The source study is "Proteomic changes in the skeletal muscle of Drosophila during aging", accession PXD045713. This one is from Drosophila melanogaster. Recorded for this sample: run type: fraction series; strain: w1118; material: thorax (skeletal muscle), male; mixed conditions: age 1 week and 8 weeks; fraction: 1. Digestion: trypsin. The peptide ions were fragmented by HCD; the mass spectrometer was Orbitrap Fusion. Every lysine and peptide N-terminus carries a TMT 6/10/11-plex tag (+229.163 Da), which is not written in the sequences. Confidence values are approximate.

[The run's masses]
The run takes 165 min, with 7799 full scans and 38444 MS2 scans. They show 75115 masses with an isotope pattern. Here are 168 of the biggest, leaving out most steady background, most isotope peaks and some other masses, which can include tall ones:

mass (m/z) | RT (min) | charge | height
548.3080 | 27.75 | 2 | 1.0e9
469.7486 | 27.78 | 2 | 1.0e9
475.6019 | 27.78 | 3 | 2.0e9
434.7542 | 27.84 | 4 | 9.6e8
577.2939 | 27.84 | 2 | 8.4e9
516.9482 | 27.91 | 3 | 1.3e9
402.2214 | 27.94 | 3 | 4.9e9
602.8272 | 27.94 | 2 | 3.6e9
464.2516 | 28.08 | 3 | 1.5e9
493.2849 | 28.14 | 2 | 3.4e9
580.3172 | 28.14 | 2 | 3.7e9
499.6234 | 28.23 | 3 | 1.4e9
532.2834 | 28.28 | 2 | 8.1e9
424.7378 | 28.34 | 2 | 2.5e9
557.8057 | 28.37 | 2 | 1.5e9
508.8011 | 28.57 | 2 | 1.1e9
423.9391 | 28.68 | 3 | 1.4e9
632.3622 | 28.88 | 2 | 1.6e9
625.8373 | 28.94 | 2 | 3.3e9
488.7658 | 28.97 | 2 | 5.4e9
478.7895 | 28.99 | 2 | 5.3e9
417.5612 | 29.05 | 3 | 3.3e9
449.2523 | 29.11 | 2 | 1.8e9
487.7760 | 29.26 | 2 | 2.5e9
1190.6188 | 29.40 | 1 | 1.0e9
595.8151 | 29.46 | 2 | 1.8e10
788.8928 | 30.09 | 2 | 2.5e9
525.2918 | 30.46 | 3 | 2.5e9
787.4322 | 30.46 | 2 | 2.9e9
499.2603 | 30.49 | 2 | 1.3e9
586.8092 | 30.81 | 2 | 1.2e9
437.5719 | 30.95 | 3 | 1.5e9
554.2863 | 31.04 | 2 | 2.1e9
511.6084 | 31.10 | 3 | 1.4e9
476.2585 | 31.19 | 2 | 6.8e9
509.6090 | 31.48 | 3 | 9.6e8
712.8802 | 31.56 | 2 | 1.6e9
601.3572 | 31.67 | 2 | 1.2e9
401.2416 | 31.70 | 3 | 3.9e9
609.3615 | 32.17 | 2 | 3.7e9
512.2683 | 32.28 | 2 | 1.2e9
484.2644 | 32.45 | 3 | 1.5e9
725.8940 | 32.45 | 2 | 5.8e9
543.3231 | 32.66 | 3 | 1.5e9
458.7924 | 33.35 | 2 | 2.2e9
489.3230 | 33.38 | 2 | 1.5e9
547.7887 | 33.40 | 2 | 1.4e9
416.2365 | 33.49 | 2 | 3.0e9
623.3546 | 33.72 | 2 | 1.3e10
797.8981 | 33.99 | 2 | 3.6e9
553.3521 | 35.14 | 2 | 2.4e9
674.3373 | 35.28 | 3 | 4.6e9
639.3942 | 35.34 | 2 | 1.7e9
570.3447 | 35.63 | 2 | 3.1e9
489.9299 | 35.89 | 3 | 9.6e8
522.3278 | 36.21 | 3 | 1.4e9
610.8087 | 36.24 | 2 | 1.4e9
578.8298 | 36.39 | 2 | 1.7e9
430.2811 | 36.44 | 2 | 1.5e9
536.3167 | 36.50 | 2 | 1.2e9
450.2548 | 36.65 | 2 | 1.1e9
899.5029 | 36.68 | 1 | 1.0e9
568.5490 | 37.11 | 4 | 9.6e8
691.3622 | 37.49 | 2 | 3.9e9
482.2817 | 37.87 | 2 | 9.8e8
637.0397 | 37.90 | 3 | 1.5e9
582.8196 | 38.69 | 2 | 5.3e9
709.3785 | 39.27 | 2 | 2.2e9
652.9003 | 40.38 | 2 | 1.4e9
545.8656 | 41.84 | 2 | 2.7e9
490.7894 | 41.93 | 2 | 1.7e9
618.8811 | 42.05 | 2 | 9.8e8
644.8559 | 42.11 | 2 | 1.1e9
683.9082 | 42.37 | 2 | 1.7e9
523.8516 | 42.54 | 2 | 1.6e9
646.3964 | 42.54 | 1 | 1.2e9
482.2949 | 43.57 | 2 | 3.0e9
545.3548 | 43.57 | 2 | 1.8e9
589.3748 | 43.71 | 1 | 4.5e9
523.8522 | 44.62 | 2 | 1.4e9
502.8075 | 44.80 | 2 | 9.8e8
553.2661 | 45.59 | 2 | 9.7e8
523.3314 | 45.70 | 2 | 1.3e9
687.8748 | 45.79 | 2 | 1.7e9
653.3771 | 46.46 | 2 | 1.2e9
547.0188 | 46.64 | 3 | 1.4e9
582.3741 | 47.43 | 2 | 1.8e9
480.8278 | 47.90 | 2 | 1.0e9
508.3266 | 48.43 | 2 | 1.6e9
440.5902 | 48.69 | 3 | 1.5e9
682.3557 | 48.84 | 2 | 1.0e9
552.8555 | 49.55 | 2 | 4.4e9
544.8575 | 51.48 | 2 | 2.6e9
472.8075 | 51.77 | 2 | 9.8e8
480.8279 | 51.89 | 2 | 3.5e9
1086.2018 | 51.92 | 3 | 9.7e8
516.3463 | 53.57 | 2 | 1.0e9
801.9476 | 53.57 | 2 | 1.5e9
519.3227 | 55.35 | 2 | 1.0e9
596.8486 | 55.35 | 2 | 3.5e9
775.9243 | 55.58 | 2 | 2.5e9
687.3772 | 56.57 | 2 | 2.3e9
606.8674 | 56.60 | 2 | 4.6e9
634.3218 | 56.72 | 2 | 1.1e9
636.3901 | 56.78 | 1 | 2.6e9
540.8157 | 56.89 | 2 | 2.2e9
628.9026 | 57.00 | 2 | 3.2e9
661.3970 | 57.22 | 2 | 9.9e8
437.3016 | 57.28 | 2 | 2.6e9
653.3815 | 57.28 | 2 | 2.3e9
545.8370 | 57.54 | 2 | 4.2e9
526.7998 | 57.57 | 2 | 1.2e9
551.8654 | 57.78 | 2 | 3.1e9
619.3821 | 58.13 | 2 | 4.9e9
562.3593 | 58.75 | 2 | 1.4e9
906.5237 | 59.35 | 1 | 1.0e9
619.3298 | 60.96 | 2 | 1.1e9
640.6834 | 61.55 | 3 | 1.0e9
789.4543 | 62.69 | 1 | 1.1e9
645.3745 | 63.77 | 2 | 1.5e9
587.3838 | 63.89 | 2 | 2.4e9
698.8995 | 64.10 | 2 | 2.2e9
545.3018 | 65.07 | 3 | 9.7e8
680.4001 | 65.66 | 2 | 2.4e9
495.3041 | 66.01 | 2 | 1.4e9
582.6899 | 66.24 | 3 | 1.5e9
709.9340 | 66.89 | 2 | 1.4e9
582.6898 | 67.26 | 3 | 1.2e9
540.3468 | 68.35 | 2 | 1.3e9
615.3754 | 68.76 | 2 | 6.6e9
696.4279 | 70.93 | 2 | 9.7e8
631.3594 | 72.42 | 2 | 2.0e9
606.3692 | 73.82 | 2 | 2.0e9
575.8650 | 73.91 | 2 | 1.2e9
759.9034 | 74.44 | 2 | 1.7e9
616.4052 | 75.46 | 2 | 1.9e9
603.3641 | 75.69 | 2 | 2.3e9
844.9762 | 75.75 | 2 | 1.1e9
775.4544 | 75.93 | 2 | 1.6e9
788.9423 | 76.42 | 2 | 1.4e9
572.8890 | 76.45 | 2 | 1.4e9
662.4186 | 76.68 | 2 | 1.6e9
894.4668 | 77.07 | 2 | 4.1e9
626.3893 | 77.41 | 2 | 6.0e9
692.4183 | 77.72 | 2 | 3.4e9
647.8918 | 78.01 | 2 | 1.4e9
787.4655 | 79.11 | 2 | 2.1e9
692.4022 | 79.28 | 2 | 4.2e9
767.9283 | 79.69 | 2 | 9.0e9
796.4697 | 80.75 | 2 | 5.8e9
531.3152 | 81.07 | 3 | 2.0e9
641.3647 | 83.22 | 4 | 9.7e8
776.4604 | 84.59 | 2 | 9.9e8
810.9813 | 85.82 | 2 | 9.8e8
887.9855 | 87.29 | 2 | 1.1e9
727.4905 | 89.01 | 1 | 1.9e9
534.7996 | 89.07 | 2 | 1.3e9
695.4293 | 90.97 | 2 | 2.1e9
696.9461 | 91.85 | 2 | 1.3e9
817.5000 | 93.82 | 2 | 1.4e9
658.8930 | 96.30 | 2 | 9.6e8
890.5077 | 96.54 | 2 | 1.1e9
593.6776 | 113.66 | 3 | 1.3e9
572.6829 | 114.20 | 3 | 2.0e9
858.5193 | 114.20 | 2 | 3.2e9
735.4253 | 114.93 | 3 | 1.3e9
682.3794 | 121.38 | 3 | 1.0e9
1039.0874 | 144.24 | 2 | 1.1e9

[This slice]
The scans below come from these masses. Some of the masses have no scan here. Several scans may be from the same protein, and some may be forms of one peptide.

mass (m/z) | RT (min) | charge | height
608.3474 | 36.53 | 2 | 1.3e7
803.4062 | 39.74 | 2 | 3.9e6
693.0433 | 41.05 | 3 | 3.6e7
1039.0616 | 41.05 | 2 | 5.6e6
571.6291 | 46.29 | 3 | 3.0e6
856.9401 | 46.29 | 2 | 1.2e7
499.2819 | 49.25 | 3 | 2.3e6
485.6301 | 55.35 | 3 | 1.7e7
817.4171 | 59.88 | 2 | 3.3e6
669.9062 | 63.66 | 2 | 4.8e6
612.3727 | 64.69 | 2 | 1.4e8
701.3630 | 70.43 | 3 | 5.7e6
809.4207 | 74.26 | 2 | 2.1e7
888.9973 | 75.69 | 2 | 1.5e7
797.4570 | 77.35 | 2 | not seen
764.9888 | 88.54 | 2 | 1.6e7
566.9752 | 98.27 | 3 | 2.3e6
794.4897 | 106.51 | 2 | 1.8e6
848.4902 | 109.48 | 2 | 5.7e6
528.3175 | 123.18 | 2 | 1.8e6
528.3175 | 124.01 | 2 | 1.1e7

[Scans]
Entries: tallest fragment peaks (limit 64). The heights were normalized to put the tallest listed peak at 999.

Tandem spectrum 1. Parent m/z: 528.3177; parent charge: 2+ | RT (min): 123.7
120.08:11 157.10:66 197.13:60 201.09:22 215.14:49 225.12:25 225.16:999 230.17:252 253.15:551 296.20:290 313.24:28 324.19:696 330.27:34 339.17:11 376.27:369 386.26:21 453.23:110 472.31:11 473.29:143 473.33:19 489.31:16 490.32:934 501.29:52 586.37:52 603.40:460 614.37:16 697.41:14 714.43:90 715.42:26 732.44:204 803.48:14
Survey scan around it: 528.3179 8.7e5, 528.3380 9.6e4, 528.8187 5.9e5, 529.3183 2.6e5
Matches: none found

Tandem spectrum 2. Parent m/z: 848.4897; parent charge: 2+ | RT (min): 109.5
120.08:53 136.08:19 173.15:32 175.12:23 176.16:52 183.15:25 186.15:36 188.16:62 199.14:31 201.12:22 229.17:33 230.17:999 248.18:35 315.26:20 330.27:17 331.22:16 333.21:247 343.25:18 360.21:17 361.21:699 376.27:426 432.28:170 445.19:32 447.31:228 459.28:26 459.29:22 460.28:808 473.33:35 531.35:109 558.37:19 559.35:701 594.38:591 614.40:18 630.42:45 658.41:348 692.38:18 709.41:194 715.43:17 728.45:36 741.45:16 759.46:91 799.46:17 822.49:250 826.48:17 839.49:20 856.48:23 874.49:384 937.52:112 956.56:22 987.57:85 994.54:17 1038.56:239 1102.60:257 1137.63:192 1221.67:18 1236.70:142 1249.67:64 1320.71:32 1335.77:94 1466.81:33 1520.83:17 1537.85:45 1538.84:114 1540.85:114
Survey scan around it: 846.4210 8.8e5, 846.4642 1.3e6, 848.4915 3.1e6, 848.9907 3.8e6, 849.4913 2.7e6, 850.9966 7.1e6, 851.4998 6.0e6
Matches:
- MVVVTDIDFAK (99%)
Protein: Probable cytochrome P450 6a20 (Cyp6a20, Q9V773)
Fragment annotation: [(376.27, "y1+"), (447.31, "y2+"), (594.38, "y3+"), (709.41, "y4+"), (822.49, "y5+"), (937.52, "y6+"), (1038.56, "y7+"), (1137.63, "y8+"), (1236.70, "y9+"), (1335.77, "y10+"), (361.21, "b1+"), (460.28, "b2+"), (559.35, "b3+"), (658.41, "b4+"), (759.46, "b5+"), (874.49, "b6+"), (987.57, "b7+"), (1102.60, "b8+"), (1249.67, "b9+"), (1320.71, "b10+"), (692.38, "y4-NH3+"), (741.45, "b5-H2O+"), (856.48, "b6-H2O+"), (333.21, "a1+"), (432.28, "a2+"), (531.35, "a3+"), (630.42, "a4+"), (1221.67, "a9+"), (839.49, "p-H2O++"), (199.14, "internal VV"), (201.12, "internal VT"), (445.19, "internal TDID"), (120.08, "immonium F"), (230.17, "tag ion")]

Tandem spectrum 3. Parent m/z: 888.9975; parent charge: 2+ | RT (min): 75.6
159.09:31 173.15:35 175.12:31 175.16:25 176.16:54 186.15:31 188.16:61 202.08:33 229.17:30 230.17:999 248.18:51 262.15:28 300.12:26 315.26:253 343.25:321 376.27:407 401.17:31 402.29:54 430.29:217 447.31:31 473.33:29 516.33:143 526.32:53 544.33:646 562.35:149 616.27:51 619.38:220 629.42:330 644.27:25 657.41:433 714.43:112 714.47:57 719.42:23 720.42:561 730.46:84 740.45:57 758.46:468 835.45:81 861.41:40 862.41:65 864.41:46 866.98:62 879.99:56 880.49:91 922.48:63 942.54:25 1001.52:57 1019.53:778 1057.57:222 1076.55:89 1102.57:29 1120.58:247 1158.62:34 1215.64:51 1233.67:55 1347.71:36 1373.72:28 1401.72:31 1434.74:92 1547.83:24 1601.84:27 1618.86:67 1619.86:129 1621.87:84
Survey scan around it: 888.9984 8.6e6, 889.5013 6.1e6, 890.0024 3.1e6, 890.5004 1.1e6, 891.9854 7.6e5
Matches:
- LSNITPSDTGWK (99%)
Protein: Choline O-acetyltransferase (ChAT, P07668)
Fragment annotation: [(376.27, "y1+"), (562.35, "y2+"), (619.38, "y3+"), (720.42, "y4+"), (835.45, "y5+"), (922.48, "y6+"), (1019.53, "y7+"), (1120.58, "y8+"), (1233.67, "y9+"), (1347.71, "y10+"), (1434.74, "y11+"), (343.25, "b1+"), (430.29, "b2+"), (544.33, "b3+"), (657.41, "b4+"), (758.46, "b5+"), (942.54, "b7+"), (1057.57, "b8+"), (1158.62, "b9+"), (1215.64, "b10+"), (1401.72, "b11+"), (1001.52, "y7-H2O+"), (1102.57, "y8-H2O+"), (526.32, "b3-H2O+"), (740.45, "b5-H2O+"), (315.26, "a1+"), (402.29, "a2+"), (516.33, "a3+"), (629.42, "a4+"), (730.46, "a5+"), (1373.72, "a11+"), (879.99, "p-H2O++"), (880.49, "p-NH3++"), (202.08, "internal SN"), (300.12, "internal PSD"), (401.17, "internal TPSD"), (644.27, "internal PSDTGW"), (159.09, "immonium W"), (230.17, "tag ion")]

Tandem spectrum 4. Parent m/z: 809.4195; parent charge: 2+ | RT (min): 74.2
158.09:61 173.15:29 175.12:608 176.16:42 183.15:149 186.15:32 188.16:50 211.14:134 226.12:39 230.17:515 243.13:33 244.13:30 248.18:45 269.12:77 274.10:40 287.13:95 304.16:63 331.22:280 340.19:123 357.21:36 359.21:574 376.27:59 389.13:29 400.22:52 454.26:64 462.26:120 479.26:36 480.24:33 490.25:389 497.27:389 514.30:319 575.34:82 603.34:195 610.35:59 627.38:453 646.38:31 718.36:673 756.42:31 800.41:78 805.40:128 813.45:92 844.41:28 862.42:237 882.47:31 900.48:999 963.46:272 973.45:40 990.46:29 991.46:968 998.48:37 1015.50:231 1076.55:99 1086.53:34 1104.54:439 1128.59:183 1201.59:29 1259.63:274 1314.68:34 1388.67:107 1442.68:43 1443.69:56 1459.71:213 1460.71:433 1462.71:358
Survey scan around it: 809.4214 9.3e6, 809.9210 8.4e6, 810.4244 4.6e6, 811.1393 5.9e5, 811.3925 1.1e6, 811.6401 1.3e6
Matches:
- EMLDSGELPLER (99%)
Protein: Choline O-acetyltransferase (ChAT, P07668)
Fragment annotation: [(175.12, "y1+"), (304.16, "y2+"), (514.30, "y4+"), (627.38, "y5+"), (756.42, "y6+"), (813.45, "y7+"), (900.48, "y8+"), (1015.50, "y9+"), (1128.59, "y10+"), (1259.63, "y11+"), (359.21, "b1+"), (490.25, "b2+"), (603.34, "b3+"), (718.36, "b4+"), (805.40, "b5+"), (862.42, "b6+"), (991.46, "b7+"), (1104.54, "b8+"), (1201.59, "b9+"), (1314.68, "b10+"), (158.09, "y1-NH3+"), (287.13, "y2-NH3+"), (400.22, "y3-NH3+"), (497.27, "y4-NH3+"), (610.35, "y5-NH3+"), (882.47, "y8-H2O+"), (998.48, "y9-NH3+"), (844.41, "b6-H2O+"), (973.45, "b7-H2O+"), (1086.53, "b8-H2O+"), (331.22, "a1+"), (462.26, "a2+"), (575.34, "a3+"), (963.46, "a7+"), (1076.55, "a8+"), (800.41, "p-H2O++"), (183.15, "internal LP-CO"), (211.14, "internal LP"), (243.13, "internal EL"), (274.10, "internal SGE"), (340.19, "internal ELP"), (389.13, "internal DSGE"), (230.17, "tag ion")]

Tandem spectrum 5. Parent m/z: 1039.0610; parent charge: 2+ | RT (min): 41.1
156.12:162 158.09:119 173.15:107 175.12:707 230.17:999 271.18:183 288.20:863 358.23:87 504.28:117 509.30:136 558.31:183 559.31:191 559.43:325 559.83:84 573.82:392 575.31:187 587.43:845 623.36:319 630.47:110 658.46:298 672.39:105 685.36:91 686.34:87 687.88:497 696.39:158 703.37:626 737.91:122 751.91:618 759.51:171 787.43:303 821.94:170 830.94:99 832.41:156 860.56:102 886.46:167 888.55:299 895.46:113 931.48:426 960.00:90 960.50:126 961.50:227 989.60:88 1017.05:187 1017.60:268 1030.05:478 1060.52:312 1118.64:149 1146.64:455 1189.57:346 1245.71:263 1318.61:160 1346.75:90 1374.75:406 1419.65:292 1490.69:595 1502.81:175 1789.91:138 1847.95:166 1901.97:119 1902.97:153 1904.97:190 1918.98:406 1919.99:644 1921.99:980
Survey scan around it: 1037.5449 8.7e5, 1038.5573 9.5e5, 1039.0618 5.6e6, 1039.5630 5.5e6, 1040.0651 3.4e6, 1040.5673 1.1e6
Matches:
- KATEEEVEQASELR (99%)
Protein: Hsc70-interacting protein 2 (HIP-R, Q86DS1)
Fragment annotation: [(175.12, "y1+"), (288.20, "y2+"), (504.28, "y4+"), (575.31, "y5+"), (703.37, "y6+"), (832.41, "y7+"), (931.48, "y8+"), (1060.52, "y9+"), (1189.57, "y10+"), (1318.61, "y11+"), (1419.65, "y12+"), (1490.69, "y13+"), (587.43, "b1+"), (658.46, "b2+"), (759.51, "b3+"), (888.55, "b4+"), (1017.60, "b5+"), (1146.64, "b6+"), (1245.71, "b7+"), (623.36, "b7++"), (1374.75, "b8+"), (687.88, "b8++"), (1502.81, "b9+"), (751.91, "b9++"), (787.43, "b10++"), (830.94, "b11++"), (1789.91, "b12+"), (895.46, "b12++"), (158.09, "y1-NH3+"), (271.18, "y2-NH3+"), (685.36, "y6-H2O+"), (686.34, "y6-NH3+"), (821.94, "b11-H2O++"), (886.46, "b12-H2O++"), (559.43, "a1+"), (630.47, "a2+"), (860.56, "a4+"), (989.60, "a5+"), (1118.64, "a6+"), (1346.75, "a8+"), (1030.05, "p-H2O++"), (230.17, "tag ion")]

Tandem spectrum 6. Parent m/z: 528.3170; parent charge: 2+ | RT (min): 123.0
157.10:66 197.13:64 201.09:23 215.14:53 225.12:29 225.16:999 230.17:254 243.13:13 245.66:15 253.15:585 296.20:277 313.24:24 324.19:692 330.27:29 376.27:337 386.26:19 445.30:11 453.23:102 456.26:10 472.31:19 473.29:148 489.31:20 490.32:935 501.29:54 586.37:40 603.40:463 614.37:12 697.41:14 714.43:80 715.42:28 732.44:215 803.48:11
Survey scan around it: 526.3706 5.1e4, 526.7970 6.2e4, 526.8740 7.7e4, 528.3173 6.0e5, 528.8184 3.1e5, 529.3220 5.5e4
Matches: not identified

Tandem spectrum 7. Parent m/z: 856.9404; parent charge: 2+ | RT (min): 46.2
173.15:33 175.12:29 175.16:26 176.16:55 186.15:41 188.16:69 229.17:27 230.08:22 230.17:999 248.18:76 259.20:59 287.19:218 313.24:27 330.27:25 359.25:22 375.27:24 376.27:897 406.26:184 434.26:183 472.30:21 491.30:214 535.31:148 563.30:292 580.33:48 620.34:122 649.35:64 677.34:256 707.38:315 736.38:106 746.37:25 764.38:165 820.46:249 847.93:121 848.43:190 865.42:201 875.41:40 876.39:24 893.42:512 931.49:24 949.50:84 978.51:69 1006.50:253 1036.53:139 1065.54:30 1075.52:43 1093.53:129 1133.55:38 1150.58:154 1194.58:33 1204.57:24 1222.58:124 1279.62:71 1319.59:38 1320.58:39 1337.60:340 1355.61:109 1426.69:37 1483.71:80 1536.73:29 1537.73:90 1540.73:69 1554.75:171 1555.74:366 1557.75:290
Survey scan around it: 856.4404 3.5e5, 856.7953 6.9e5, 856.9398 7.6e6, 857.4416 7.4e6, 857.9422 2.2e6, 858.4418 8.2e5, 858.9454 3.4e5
Matches:
- GFENSELSEDK (99%)
Protein: Protein tudor (tud, P25823)
Fragment annotation: [(376.27, "y1+"), (491.30, "y2+"), (620.34, "y3+"), (707.38, "y4+"), (820.46, "y5+"), (949.50, "y6+"), (1036.53, "y7+"), (1150.58, "y8+"), (1279.62, "y9+"), (1426.69, "y10+"), (287.19, "b1+"), (434.26, "b2+"), (563.30, "b3+"), (677.34, "b4+"), (764.38, "b5+"), (893.42, "b6+"), (1006.50, "b7+"), (1093.53, "b8+"), (1222.58, "b9+"), (1337.60, "b10+"), (359.25, "y1-NH3+"), (931.49, "y6-H2O+"), (1133.55, "y8-NH3+"), (746.37, "b5-H2O+"), (875.41, "b6-H2O+"), (876.39, "b6-NH3+"), (1075.52, "b8-H2O+"), (1204.57, "b9-H2O+"), (1319.59, "b10-H2O+"), (1320.58, "b10-NH3+"), (259.20, "a1+"), (406.26, "a2+"), (535.31, "a3+"), (649.35, "a4+"), (736.38, "a5+"), (865.42, "a6+"), (978.51, "a7+"), (1065.54, "a8+"), (1194.58, "a9+"), (847.93, "p-H2O++"), (848.43, "p-NH3++"), (230.17, "tag ion")]

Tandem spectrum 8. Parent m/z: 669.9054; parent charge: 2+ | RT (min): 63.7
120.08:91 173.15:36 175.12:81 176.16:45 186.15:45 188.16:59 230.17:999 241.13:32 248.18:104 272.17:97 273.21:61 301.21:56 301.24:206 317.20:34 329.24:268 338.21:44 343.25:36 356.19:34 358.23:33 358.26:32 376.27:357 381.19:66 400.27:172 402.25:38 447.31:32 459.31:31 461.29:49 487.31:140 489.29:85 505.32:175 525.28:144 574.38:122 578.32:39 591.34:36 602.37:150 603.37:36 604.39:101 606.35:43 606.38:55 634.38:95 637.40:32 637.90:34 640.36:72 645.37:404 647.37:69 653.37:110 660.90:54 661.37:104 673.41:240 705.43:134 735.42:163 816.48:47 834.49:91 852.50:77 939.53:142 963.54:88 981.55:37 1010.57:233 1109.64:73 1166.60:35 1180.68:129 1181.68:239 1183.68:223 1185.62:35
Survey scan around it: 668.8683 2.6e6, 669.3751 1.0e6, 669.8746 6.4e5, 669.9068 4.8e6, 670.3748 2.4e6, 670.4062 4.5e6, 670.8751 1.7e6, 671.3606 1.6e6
Matches:
- VASFTVEK (99%)
Protein: Protein cappuccino (capu, Q24120)
Fragment annotation: [(376.27, "y1+"), (505.32, "y2+"), (604.39, "y3+"), (705.43, "y4+"), (852.50, "y5+"), (939.53, "y6+"), (1010.57, "y7+"), (329.24, "b1+"), (400.27, "b2+"), (487.31, "b3+"), (634.38, "b4+"), (735.42, "b5+"), (834.49, "b6+"), (963.54, "b7+"), (358.26, "y1-H2O+"), (816.48, "b6-H2O+"), (301.24, "a1+"), (459.31, "a3+"), (606.38, "a4+"), (660.90, "p-H2O++"), (120.08, "immonium F"), (230.17, "tag ion")]

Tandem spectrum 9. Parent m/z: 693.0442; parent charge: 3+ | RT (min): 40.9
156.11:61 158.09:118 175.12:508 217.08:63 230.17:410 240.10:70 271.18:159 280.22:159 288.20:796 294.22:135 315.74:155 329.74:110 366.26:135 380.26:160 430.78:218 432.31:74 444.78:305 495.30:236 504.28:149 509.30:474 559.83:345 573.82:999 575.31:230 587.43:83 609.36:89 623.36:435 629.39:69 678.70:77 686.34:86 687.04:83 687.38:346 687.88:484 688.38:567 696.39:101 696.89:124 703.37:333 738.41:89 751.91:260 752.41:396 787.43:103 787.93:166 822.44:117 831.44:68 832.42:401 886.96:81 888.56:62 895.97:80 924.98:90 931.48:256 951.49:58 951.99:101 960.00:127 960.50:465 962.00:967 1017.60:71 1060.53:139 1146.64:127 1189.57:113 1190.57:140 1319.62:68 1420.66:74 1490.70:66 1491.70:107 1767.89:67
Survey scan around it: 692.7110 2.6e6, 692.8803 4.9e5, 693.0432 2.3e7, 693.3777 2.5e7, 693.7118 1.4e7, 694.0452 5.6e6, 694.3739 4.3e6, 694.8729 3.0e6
The same neutral mass as scan 5, in a different charge state and at about the same time. The peaks in common include scan 5's y4+, y5+, y6+, y7+, y8+, y9+, y10+ and y13+.
Matches:
- KATEEEVEQASELR (99%)
Protein: Hsc70-interacting protein 2 (HIP-R, Q86DS1)
Fragment annotation: [(175.12, "y1+"), (288.20, "y2+"), (504.28, "y4+"), (575.31, "y5+"), (703.37, "y6+"), (832.42, "y7+"), (931.48, "y8+"), (1060.53, "y9+"), (1189.57, "y10+"), (1490.70, "y13+"), (587.43, "b1+"), (294.22, "b1++"), (329.74, "b2++"), (380.26, "b3++"), (888.56, "b4+"), (444.78, "b4++"), (1017.60, "b5+"), (509.30, "b5++"), (1146.64, "b6+"), (573.82, "b6++"), (623.36, "b7++"), (687.88, "b8++"), (751.91, "b9++"), (787.43, "b10++"), (158.09, "y1-NH3+"), (271.18, "y2-NH3+"), (686.34, "y6-NH3+"), (687.04, "p-H2O+++"), (217.08, "internal SE"), (230.17, "tag ion"), (688.38, "b8++ 13C"), (752.41, "b9++ 13C"), (787.93, "b10++ 13C"), (1190.57, "y10+ 13C"), (1491.70, "y13+ 13C")]

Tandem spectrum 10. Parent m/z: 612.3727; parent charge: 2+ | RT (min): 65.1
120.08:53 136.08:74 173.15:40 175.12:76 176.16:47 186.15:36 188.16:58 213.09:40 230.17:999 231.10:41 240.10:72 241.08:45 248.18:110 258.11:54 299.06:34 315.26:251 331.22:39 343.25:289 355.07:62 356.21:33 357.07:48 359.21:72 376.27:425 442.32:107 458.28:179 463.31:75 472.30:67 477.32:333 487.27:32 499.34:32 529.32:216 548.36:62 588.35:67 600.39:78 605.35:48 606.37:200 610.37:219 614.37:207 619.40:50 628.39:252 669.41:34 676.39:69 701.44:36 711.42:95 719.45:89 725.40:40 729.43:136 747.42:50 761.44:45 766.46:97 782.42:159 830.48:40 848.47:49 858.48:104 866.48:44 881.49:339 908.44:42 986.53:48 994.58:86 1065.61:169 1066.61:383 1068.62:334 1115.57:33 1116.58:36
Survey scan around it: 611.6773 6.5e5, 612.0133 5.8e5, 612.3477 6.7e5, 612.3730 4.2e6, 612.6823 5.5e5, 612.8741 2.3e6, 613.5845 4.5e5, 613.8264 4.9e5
Matches:
- IDFAATK (99%)
Protein: Leukotriene A(4) hydrolase (pepCG10602, Q9VJ39)
Fragment annotation: [(376.27, "y1+"), (477.32, "y2+"), (548.36, "y3+"), (619.40, "y4+"), (766.46, "y5+"), (881.49, "y6+"), (343.25, "b1+"), (458.28, "b2+"), (605.35, "b3+"), (676.39, "b4+"), (747.42, "b5+"), (848.47, "b6+"), (315.26, "a1+"), (120.08, "immonium F"), (230.17, "tag ion")]

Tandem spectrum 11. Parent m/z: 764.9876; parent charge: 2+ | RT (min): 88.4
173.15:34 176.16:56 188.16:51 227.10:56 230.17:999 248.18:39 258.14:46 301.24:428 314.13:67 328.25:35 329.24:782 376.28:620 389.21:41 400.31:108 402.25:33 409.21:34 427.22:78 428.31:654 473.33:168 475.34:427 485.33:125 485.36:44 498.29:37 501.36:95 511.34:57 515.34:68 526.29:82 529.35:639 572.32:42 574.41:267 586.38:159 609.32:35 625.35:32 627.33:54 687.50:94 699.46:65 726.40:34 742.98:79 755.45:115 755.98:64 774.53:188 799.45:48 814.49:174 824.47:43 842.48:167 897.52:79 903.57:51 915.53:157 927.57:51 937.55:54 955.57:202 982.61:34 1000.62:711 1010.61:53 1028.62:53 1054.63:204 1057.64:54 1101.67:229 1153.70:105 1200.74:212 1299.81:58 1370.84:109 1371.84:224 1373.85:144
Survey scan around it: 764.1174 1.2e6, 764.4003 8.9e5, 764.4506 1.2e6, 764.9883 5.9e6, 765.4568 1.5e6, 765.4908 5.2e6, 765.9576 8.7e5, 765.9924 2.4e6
Matches:
- VVTPESLVVK (99%)
Protein: RE24176p (Dmel\CG2201, Q8IMF4)
Fragment annotation: [(376.28, "y1+"), (475.34, "y2+"), (574.41, "y3+"), (687.50, "y4+"), (774.53, "y5+"), (903.57, "y6+"), (1000.62, "y7+"), (1101.67, "y8+"), (1200.74, "y9+"), (329.24, "b1+"), (428.31, "b2+"), (529.35, "b3+"), (755.45, "b5+"), (842.48, "b6+"), (955.57, "b7+"), (1054.63, "b8+"), (1153.70, "b9+"), (982.61, "y7-H2O+"), (511.34, "b3-H2O+"), (824.47, "b6-H2O+"), (937.55, "b7-H2O+"), (301.24, "a1+"), (400.31, "a2+"), (501.36, "a3+"), (814.49, "a6+"), (927.57, "a7+"), (755.98, "p-H2O++"), (227.10, "internal PE"), (314.13, "internal PES"), (427.22, "internal VTPE"), (526.29, "internal PESLV"), (625.35, "internal PESLVV"), (230.17, "tag ion")]

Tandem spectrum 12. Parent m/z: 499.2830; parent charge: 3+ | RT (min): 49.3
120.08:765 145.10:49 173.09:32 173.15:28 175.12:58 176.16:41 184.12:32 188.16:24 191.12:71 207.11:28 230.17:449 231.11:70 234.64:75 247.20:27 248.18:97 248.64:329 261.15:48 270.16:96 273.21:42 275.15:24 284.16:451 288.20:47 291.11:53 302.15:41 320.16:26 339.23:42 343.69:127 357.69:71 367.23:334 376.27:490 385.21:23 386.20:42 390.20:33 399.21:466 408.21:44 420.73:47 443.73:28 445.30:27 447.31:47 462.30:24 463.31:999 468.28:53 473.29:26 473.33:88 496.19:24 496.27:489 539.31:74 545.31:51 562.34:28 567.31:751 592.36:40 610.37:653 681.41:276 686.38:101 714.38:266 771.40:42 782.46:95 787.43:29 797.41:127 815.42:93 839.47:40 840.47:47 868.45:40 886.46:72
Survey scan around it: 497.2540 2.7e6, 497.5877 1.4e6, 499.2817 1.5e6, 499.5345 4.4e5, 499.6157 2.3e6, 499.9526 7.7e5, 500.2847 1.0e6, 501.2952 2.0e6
Matches:
- HEAFTAFSK (99%)
Protein: Protein windbeutel (wbl, O44342)
Fragment annotation: [(376.27, "y1+"), (463.31, "y2+"), (610.37, "y3+"), (681.41, "y4+"), (782.46, "y5+"), (367.23, "b1+"), (184.12, "b1++"), (496.27, "b2+"), (248.64, "b2++"), (567.31, "b3+"), (284.16, "b3++"), (714.38, "b4+"), (357.69, "b4++"), (815.42, "b5+"), (408.21, "b5++"), (886.46, "b6+"), (443.73, "b6++"), (445.30, "y2-H2O+"), (592.36, "y3-H2O+"), (275.15, "b3-H2O++"), (797.41, "b5-H2O+"), (399.21, "b5-H2O++"), (868.45, "b6-H2O+"), (339.23, "a1+"), (468.28, "a2+"), (539.31, "a3+"), (686.38, "a4+"), (787.43, "a5+"), (145.10, "internal TA-CO"), (173.09, "internal TA"), (302.15, "internal AFT-H2O"), (320.16, "internal AFT"), (120.08, "immonium F"), (230.17, "tag ion")]

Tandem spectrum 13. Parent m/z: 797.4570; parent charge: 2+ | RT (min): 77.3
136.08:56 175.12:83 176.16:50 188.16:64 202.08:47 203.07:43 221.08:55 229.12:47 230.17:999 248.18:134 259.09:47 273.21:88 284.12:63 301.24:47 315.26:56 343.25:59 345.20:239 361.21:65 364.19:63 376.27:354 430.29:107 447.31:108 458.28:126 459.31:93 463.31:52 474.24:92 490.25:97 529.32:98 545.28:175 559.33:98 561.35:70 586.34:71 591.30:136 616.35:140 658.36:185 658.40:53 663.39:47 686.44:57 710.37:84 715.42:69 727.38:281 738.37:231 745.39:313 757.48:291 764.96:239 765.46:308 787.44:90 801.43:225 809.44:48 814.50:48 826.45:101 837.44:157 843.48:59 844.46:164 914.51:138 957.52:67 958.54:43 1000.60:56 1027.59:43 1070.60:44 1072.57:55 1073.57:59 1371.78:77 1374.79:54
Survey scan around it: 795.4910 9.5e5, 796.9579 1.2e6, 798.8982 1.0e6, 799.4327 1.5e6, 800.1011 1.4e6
Matches:
- METFVPVNAK (98%)
Protein: Protein tudor (tud, P25823)
Fragment annotation: [(376.27, "y1+"), (447.31, "y2+"), (561.35, "y3+"), (757.48, "y5+"), (361.21, "b1+"), (490.25, "b2+"), (591.30, "b3+"), (738.37, "b4+"), (837.44, "b5+"), (430.29, "y2-NH3+"), (710.37, "a4+"), (809.44, "a5+"), (230.17, "tag ion")]

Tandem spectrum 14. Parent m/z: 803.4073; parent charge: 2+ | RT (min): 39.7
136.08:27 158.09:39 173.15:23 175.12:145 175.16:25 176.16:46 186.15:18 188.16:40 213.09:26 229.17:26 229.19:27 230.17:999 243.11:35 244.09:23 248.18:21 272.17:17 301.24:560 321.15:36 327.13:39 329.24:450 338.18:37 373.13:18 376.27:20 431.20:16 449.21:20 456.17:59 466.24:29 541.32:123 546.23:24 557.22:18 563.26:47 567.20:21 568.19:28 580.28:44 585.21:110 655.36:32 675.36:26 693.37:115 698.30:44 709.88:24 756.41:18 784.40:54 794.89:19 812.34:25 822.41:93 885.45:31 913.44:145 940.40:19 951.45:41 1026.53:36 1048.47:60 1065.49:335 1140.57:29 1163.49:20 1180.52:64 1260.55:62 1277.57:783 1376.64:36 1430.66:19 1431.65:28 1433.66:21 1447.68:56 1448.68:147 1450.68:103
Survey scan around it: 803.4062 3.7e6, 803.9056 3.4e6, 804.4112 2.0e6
Matches:
- VPDNEEINQYR (99%)
Protein: Multiple C2 and transmembrane domain-containing protein (Mctp, A1ZBD6)
Fragment annotation: [(175.12, "y1+"), (338.18, "y2+"), (466.24, "y3+"), (580.28, "y4+"), (693.37, "y5+"), (822.41, "y6+"), (951.45, "y7+"), (1065.49, "y8+"), (1180.52, "y9+"), (1277.57, "y10+"), (329.24, "b1+"), (541.32, "b3+"), (655.36, "b4+"), (784.40, "b5+"), (913.44, "b6+"), (1026.53, "b7+"), (1140.57, "b8+"), (158.09, "y1-NH3+"), (321.15, "y2-NH3+"), (449.21, "y3-NH3+"), (563.26, "y4-NH3+"), (1048.47, "y8-NH3+"), (1163.49, "y9-NH3+"), (1260.55, "y10-NH3+"), (301.24, "a1+"), (756.41, "a5+"), (885.45, "a6+"), (794.89, "p-NH3++"), (213.09, "internal PD"), (243.11, "internal NQ"), (244.09, "internal NE"), (327.13, "internal PDN"), (373.13, "internal NEE"), (456.17, "internal PDNE"), (585.21, "internal PDNEE"), (698.30, "internal PDNEEI"), (136.08, "immonium Y"), (230.17, "tag ion")]

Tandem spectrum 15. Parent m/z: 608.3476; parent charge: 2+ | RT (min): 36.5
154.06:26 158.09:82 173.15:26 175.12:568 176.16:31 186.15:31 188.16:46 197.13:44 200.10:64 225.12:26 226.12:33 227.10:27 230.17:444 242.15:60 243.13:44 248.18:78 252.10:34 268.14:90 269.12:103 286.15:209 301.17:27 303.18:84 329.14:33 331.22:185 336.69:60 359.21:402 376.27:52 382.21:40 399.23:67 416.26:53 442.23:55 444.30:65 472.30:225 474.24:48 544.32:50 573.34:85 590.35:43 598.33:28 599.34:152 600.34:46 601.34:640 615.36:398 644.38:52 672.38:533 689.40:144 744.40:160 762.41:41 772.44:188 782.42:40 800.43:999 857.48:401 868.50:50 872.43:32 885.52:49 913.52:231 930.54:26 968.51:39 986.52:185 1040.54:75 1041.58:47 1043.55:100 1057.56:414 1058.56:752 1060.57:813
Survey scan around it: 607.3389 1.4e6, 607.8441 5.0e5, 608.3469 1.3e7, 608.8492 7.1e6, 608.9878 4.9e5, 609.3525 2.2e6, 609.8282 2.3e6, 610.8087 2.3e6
Matches:
- ELEAQIQR (99%)
Protein: Kismet, isoform C (kis, B7Z002)
Fragment annotation: [(175.12, "y1+"), (303.18, "y2+"), (416.26, "y3+"), (544.32, "y4+"), (615.36, "y5+"), (744.40, "y6+"), (857.48, "y7+"), (359.21, "b1+"), (472.30, "b2+"), (601.34, "b3+"), (672.38, "b4+"), (800.43, "b5+"), (913.52, "b6+"), (1041.58, "b7+"), (158.09, "y1-NH3+"), (286.15, "y2-NH3+"), (399.23, "y3-NH3+"), (598.33, "y5-NH3+"), (782.42, "b5-H2O+"), (331.22, "a1+"), (444.30, "a2+"), (573.34, "a3+"), (644.38, "a4+"), (772.44, "a5+"), (885.52, "a6+"), (599.34, "p-H2O++"), (200.10, "internal AQ"), (225.12, "internal LE-H2O"), (242.15, "internal QI"), (243.13, "internal LE"), (329.14, "internal EAQ"), (442.23, "internal LEAQ"), (230.17, "tag ion")]

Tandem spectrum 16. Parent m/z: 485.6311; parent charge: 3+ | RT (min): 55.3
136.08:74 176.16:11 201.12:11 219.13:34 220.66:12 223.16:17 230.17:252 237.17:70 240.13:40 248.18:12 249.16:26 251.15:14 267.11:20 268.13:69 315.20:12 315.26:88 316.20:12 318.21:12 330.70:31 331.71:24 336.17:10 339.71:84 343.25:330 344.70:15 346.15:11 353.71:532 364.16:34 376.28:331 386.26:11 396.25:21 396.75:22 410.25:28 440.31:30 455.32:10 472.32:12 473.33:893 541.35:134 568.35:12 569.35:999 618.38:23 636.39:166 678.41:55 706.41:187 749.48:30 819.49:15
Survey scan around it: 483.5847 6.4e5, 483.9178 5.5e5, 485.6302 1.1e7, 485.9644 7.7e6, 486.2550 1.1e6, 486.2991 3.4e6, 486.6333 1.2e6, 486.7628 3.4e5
Matches:
- IPEHLYPK (99%)
Protein: glutathione transferase (GstT3, E1JJS1)
Fragment annotation: [(376.28, "y1+"), (473.33, "y2+"), (237.17, "y2++"), (636.39, "y3+"), (749.48, "y4+"), (343.25, "b1+"), (440.31, "b2+"), (569.35, "b3+"), (706.41, "b4+"), (353.71, "b4++"), (819.49, "b5+"), (410.25, "b5++"), (455.32, "y2-H2O+"), (618.38, "y3-H2O+"), (344.70, "b4-H2O++"), (315.26, "a1+"), (541.35, "a3+"), (678.41, "a4+"), (223.16, "internal HL-CO"), (251.15, "internal HL"), (267.11, "internal EH"), (346.15, "internal PEH-H2O"), (364.16, "internal PEH"), (136.08, "immonium Y"), (230.17, "tag ion")]

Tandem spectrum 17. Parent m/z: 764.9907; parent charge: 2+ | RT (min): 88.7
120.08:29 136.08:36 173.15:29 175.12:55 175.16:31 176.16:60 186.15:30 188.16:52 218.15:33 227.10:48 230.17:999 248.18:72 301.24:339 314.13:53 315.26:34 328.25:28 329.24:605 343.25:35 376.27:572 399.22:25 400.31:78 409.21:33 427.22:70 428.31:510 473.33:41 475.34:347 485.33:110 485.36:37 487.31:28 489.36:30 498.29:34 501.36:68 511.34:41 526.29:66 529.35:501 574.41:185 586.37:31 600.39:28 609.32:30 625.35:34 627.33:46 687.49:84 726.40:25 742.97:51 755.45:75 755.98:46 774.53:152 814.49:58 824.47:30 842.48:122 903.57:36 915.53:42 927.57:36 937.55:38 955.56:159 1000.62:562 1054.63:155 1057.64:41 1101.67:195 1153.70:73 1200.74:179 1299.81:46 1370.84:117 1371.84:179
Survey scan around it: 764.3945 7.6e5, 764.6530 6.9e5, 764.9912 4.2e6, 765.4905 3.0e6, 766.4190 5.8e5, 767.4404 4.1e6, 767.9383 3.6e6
Same precursor as scan 11 and at about the same time. Shared peaks include that scan's y2+, y3+, y4+, y5+, y6+, y7+, y8+ and y9+.
Matches:
- VVTPESLVVK (99%)
Protein: RE24176p (Dmel\CG2201, Q8IMF4)
Fragment annotation: [(376.27, "y1+"), (475.34, "y2+"), (574.41, "y3+"), (687.49, "y4+"), (774.53, "y5+"), (903.57, "y6+"), (1000.62, "y7+"), (1101.67, "y8+"), (1200.74, "y9+"), (329.24, "b1+"), (428.31, "b2+"), (529.35, "b3+"), (755.45, "b5+"), (842.48, "b6+"), (955.56, "b7+"), (1054.63, "b8+"), (1153.70, "b9+"), (511.34, "b3-H2O+"), (824.47, "b6-H2O+"), (937.55, "b7-H2O+"), (301.24, "a1+"), (400.31, "a2+"), (501.36, "a3+"), (814.49, "a6+"), (927.57, "a7+"), (755.98, "p-H2O++"), (227.10, "internal PE"), (314.13, "internal PES"), (427.22, "internal VTPE"), (526.29, "internal PESLV"), (625.35, "internal PESLVV"), (230.17, "tag ion")]

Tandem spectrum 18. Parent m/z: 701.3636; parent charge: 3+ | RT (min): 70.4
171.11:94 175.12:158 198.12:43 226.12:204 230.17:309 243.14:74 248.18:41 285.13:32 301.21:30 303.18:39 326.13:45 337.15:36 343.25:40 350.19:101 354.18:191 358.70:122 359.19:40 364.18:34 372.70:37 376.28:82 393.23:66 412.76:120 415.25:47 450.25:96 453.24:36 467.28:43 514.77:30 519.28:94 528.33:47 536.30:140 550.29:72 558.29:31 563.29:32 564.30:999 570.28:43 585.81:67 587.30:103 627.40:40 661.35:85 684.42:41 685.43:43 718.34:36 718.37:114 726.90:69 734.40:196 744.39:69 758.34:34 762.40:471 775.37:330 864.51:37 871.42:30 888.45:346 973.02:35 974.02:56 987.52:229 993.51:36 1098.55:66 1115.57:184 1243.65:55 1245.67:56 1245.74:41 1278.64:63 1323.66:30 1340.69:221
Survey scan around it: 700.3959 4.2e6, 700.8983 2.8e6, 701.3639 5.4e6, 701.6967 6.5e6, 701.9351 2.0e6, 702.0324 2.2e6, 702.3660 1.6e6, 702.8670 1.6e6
Matches:
- YGNPTPQQVLGMHFQR (99%)
Protein: RE15719p (Gli, Q7YU32)
Fragment annotation: [(175.12, "y1+"), (303.18, "y2+"), (587.30, "y4+"), (718.34, "y5+"), (775.37, "y6+"), (888.45, "y7+"), (558.29, "y9++"), (1340.69, "y11+"), (393.23, "b1+"), (450.25, "b2+"), (564.30, "b3+"), (661.35, "b4+"), (762.40, "b5+"), (987.52, "b7+"), (1115.57, "b8+"), (570.28, "y4-NH3+"), (758.34, "y6-NH3+"), (871.42, "y7-NH3+"), (1323.66, "y11-NH3+"), (744.39, "b5-H2O+"), (1098.55, "b8-NH3+"), (536.30, "a3+"), (734.40, "a5+"), (171.11, "internal LG"), (198.12, "internal PQ-CO"), (226.12, "internal PQ"), (285.13, "internal HF"), (326.13, "internal GMH"), (354.18, "internal PQQ"), (453.24, "internal PQQV"), (230.17, "tag ion")]

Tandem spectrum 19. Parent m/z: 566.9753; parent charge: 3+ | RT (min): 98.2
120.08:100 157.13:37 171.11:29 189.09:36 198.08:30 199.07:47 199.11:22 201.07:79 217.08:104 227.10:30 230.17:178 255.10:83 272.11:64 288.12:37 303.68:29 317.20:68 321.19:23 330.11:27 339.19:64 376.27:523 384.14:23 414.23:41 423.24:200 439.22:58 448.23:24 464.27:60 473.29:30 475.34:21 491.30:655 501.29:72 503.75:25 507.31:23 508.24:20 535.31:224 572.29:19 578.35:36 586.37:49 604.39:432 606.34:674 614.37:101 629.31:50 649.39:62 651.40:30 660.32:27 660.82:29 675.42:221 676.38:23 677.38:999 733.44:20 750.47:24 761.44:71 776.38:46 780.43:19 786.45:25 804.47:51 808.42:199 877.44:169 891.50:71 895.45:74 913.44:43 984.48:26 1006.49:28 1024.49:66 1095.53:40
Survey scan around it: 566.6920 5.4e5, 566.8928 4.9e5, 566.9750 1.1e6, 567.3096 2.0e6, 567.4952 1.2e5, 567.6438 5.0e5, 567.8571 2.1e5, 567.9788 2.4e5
Matches:
- SFAAAMSEALDK (99%)
Protein: Pseudouridylate synthase 1 homolog (CG4159-RB, H1UUC7)
Fragment annotation: [(376.27, "y1+"), (491.30, "y2+"), (604.39, "y3+"), (675.42, "y4+"), (804.47, "y5+"), (891.50, "y6+"), (317.20, "b1+"), (464.27, "b2+"), (535.31, "b3+"), (606.34, "b4+"), (677.38, "b5+"), (808.42, "b6+"), (895.45, "b7+"), (1024.49, "b8+"), (1095.53, "b9+"), (473.29, "y2-H2O+"), (586.37, "y3-H2O+"), (786.45, "y5-H2O+"), (877.44, "b7-H2O+"), (1006.49, "b8-H2O+"), (507.31, "a3+"), (578.35, "a4+"), (649.39, "a5+"), (780.43, "a6+"), (189.09, "internal SE-CO"), (199.07, "internal SE-H2O"), (217.08, "internal SE"), (288.12, "internal SEA"), (120.08, "immonium F"), (230.17, "tag ion")]

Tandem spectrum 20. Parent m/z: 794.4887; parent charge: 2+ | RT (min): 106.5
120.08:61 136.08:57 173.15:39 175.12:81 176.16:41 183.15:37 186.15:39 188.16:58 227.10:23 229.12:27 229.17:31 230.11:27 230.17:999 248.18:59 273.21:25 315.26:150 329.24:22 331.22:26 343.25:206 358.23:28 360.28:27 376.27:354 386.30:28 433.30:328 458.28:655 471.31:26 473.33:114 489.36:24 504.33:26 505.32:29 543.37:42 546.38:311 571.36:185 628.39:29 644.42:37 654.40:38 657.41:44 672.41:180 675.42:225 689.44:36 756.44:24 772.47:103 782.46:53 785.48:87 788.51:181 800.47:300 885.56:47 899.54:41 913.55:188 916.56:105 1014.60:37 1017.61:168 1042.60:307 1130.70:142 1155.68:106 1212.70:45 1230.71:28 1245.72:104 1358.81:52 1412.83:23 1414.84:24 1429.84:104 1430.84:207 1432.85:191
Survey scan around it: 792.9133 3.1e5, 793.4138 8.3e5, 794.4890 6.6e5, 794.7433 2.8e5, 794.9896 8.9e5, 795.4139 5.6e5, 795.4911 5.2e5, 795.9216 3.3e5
Matches:
- LDLTQLELGK (99%)
Protein: Multiple C2 and transmembrane domain-containing protein (Mctp, A1ZBD6)
Fragment annotation: [(376.27, "y1+"), (433.30, "y2+"), (546.38, "y3+"), (675.42, "y4+"), (788.51, "y5+"), (916.56, "y6+"), (1017.61, "y7+"), (1130.70, "y8+"), (1245.72, "y9+"), (343.25, "b1+"), (458.28, "b2+"), (571.36, "b3+"), (672.41, "b4+"), (800.47, "b5+"), (913.55, "b6+"), (1042.60, "b7+"), (1155.68, "b8+"), (1212.70, "b9+"), (657.41, "y4-H2O+"), (899.54, "y6-NH3+"), (654.40, "b4-H2O+"), (782.46, "b5-H2O+"), (315.26, "a1+"), (543.37, "a3+"), (644.42, "a4+"), (772.47, "a5+"), (885.56, "a6+"), (1014.60, "a7+"), (785.48, "p-H2O++"), (229.12, "internal DL"), (230.11, "internal TQ"), (230.17, "tag ion")]

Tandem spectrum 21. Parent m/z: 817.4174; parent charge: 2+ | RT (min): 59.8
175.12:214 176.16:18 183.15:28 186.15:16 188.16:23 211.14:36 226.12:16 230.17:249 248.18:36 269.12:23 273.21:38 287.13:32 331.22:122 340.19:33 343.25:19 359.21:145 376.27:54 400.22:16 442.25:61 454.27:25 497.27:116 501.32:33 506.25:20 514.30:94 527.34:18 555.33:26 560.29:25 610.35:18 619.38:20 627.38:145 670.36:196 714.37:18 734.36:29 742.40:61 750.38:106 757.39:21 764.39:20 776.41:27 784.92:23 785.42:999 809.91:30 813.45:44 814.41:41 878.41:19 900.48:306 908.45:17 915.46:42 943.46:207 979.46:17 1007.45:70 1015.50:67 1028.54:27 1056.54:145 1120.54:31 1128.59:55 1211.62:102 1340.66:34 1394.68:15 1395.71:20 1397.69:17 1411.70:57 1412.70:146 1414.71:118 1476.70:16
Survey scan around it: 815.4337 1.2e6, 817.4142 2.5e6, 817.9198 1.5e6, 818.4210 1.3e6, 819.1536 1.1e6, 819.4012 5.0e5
Relative to scan 4, this peptide measures about 16.00 Da heavier. The peaks in common include scan 4's b1+, y1+, y4+, y5+, y7+, y8+, y9+ and y10+. Shifted by that mass: that scan's b2+ to 506.25, b4+ to 734.36, b6+ to 878.41, b7+ to 1007.45, b8+ to 1120.54.
Matches:
- EM(ox)LDSGELPLER (99%)
Protein: Choline O-acetyltransferase (ChAT, P07668)
Fragment annotation: [(175.12, "y1+"), (514.30, "y4+"), (627.38, "y5+"), (813.45, "y7+"), (900.48, "y8+"), (1015.50, "y9+"), (1128.59, "y10+"), (359.21, "b1+"), (506.25, "b2+"), (734.36, "b4+"), (878.41, "b6+"), (1007.45, "b7+"), (1120.54, "b8+"), (287.13, "y2-NH3+"), (400.22, "y3-NH3+"), (497.27, "y4-NH3+"), (610.35, "y5-NH3+"), (1211.62, "y11-CH4SO+"), (442.25, "b2-CH4SO+"), (555.33, "b3-CH4SO+"), (670.36, "b4-CH4SO+"), (757.39, "b5-CH4SO+"), (814.41, "b6-CH4SO+"), (943.46, "b7-CH4SO+"), (1056.54, "b8-CH4SO+"), (1395.71, "b11-CH4SO+"), (331.22, "a1+"), (979.46, "a7+"), (785.42, "p-CH4SO++"), (340.19, "internal ELP"), (230.17, "tag ion")]

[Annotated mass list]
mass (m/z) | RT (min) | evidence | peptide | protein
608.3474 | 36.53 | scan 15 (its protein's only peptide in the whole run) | ELEAQIQR | kis (rests on one peptide)
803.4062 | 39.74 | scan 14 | VPDNEEINQYR | Mctp
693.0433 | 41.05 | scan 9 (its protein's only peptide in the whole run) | KATEEEVEQASELR | HIP-R (rests on one peptide)
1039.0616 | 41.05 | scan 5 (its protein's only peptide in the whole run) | KATEEEVEQASELR | HIP-R (rests on one peptide)
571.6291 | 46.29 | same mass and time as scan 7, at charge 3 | GFENSELSEDK | tud
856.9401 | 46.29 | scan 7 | GFENSELSEDK | tud
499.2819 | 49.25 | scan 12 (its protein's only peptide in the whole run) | HEAFTAFSK | wbl (rests on one peptide)
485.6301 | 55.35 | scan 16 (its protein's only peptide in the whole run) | IPEHLYPK | GstT3 (rests on one peptide)
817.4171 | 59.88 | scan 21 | EM(ox)LDSGELPLER | ChAT
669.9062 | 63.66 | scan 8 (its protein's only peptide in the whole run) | VASFTVEK | capu (rests on one peptide)
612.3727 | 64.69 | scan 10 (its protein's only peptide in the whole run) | IDFAATK | Leukotriene A(4) hydrolase (Q9VJ39) (rests on one peptide)
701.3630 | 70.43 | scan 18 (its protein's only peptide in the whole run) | YGNPTPQQVLGMHFQR | Gli (rests on one peptide)
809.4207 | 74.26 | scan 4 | EMLDSGELPLER | ChAT
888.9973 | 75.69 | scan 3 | LSNITPSDTGWK | ChAT
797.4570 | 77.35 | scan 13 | METFVPVNAK | tud
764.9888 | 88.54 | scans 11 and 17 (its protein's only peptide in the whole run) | VVTPESLVVK | RE24176p (Q8IMF4) (rests on one peptide)
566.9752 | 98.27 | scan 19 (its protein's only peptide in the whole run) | SFAAAMSEALDK | Pseudouridylate synthase 1 homolog (H1UUC7) (rests on one peptide)
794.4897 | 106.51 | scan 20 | LDLTQLELGK | Mctp
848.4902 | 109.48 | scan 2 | MVVVTDIDFAK | Cyp6a20
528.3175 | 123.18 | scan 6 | unknown | -
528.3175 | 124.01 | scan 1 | unknown | -

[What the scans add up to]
- Scans 3, 4 and 21: 2 peptides of Choline O-acetyltransferase (ChAT, P07668). These scans cover residues 51-62 and 204-215 of its 721 residues.
- Scans 7 and 13: 2 peptides of Protein tudor (tud, P25823). These scans cover residues 707-717 and 1147-1156 of its 2515 residues.
- Scans 14 and 20: 2 peptides of Multiple C2 and transmembrane domain-containing protein (Mctp, A1ZBD6). These scans cover residues 320-329 and 880-890 of its 912 residues.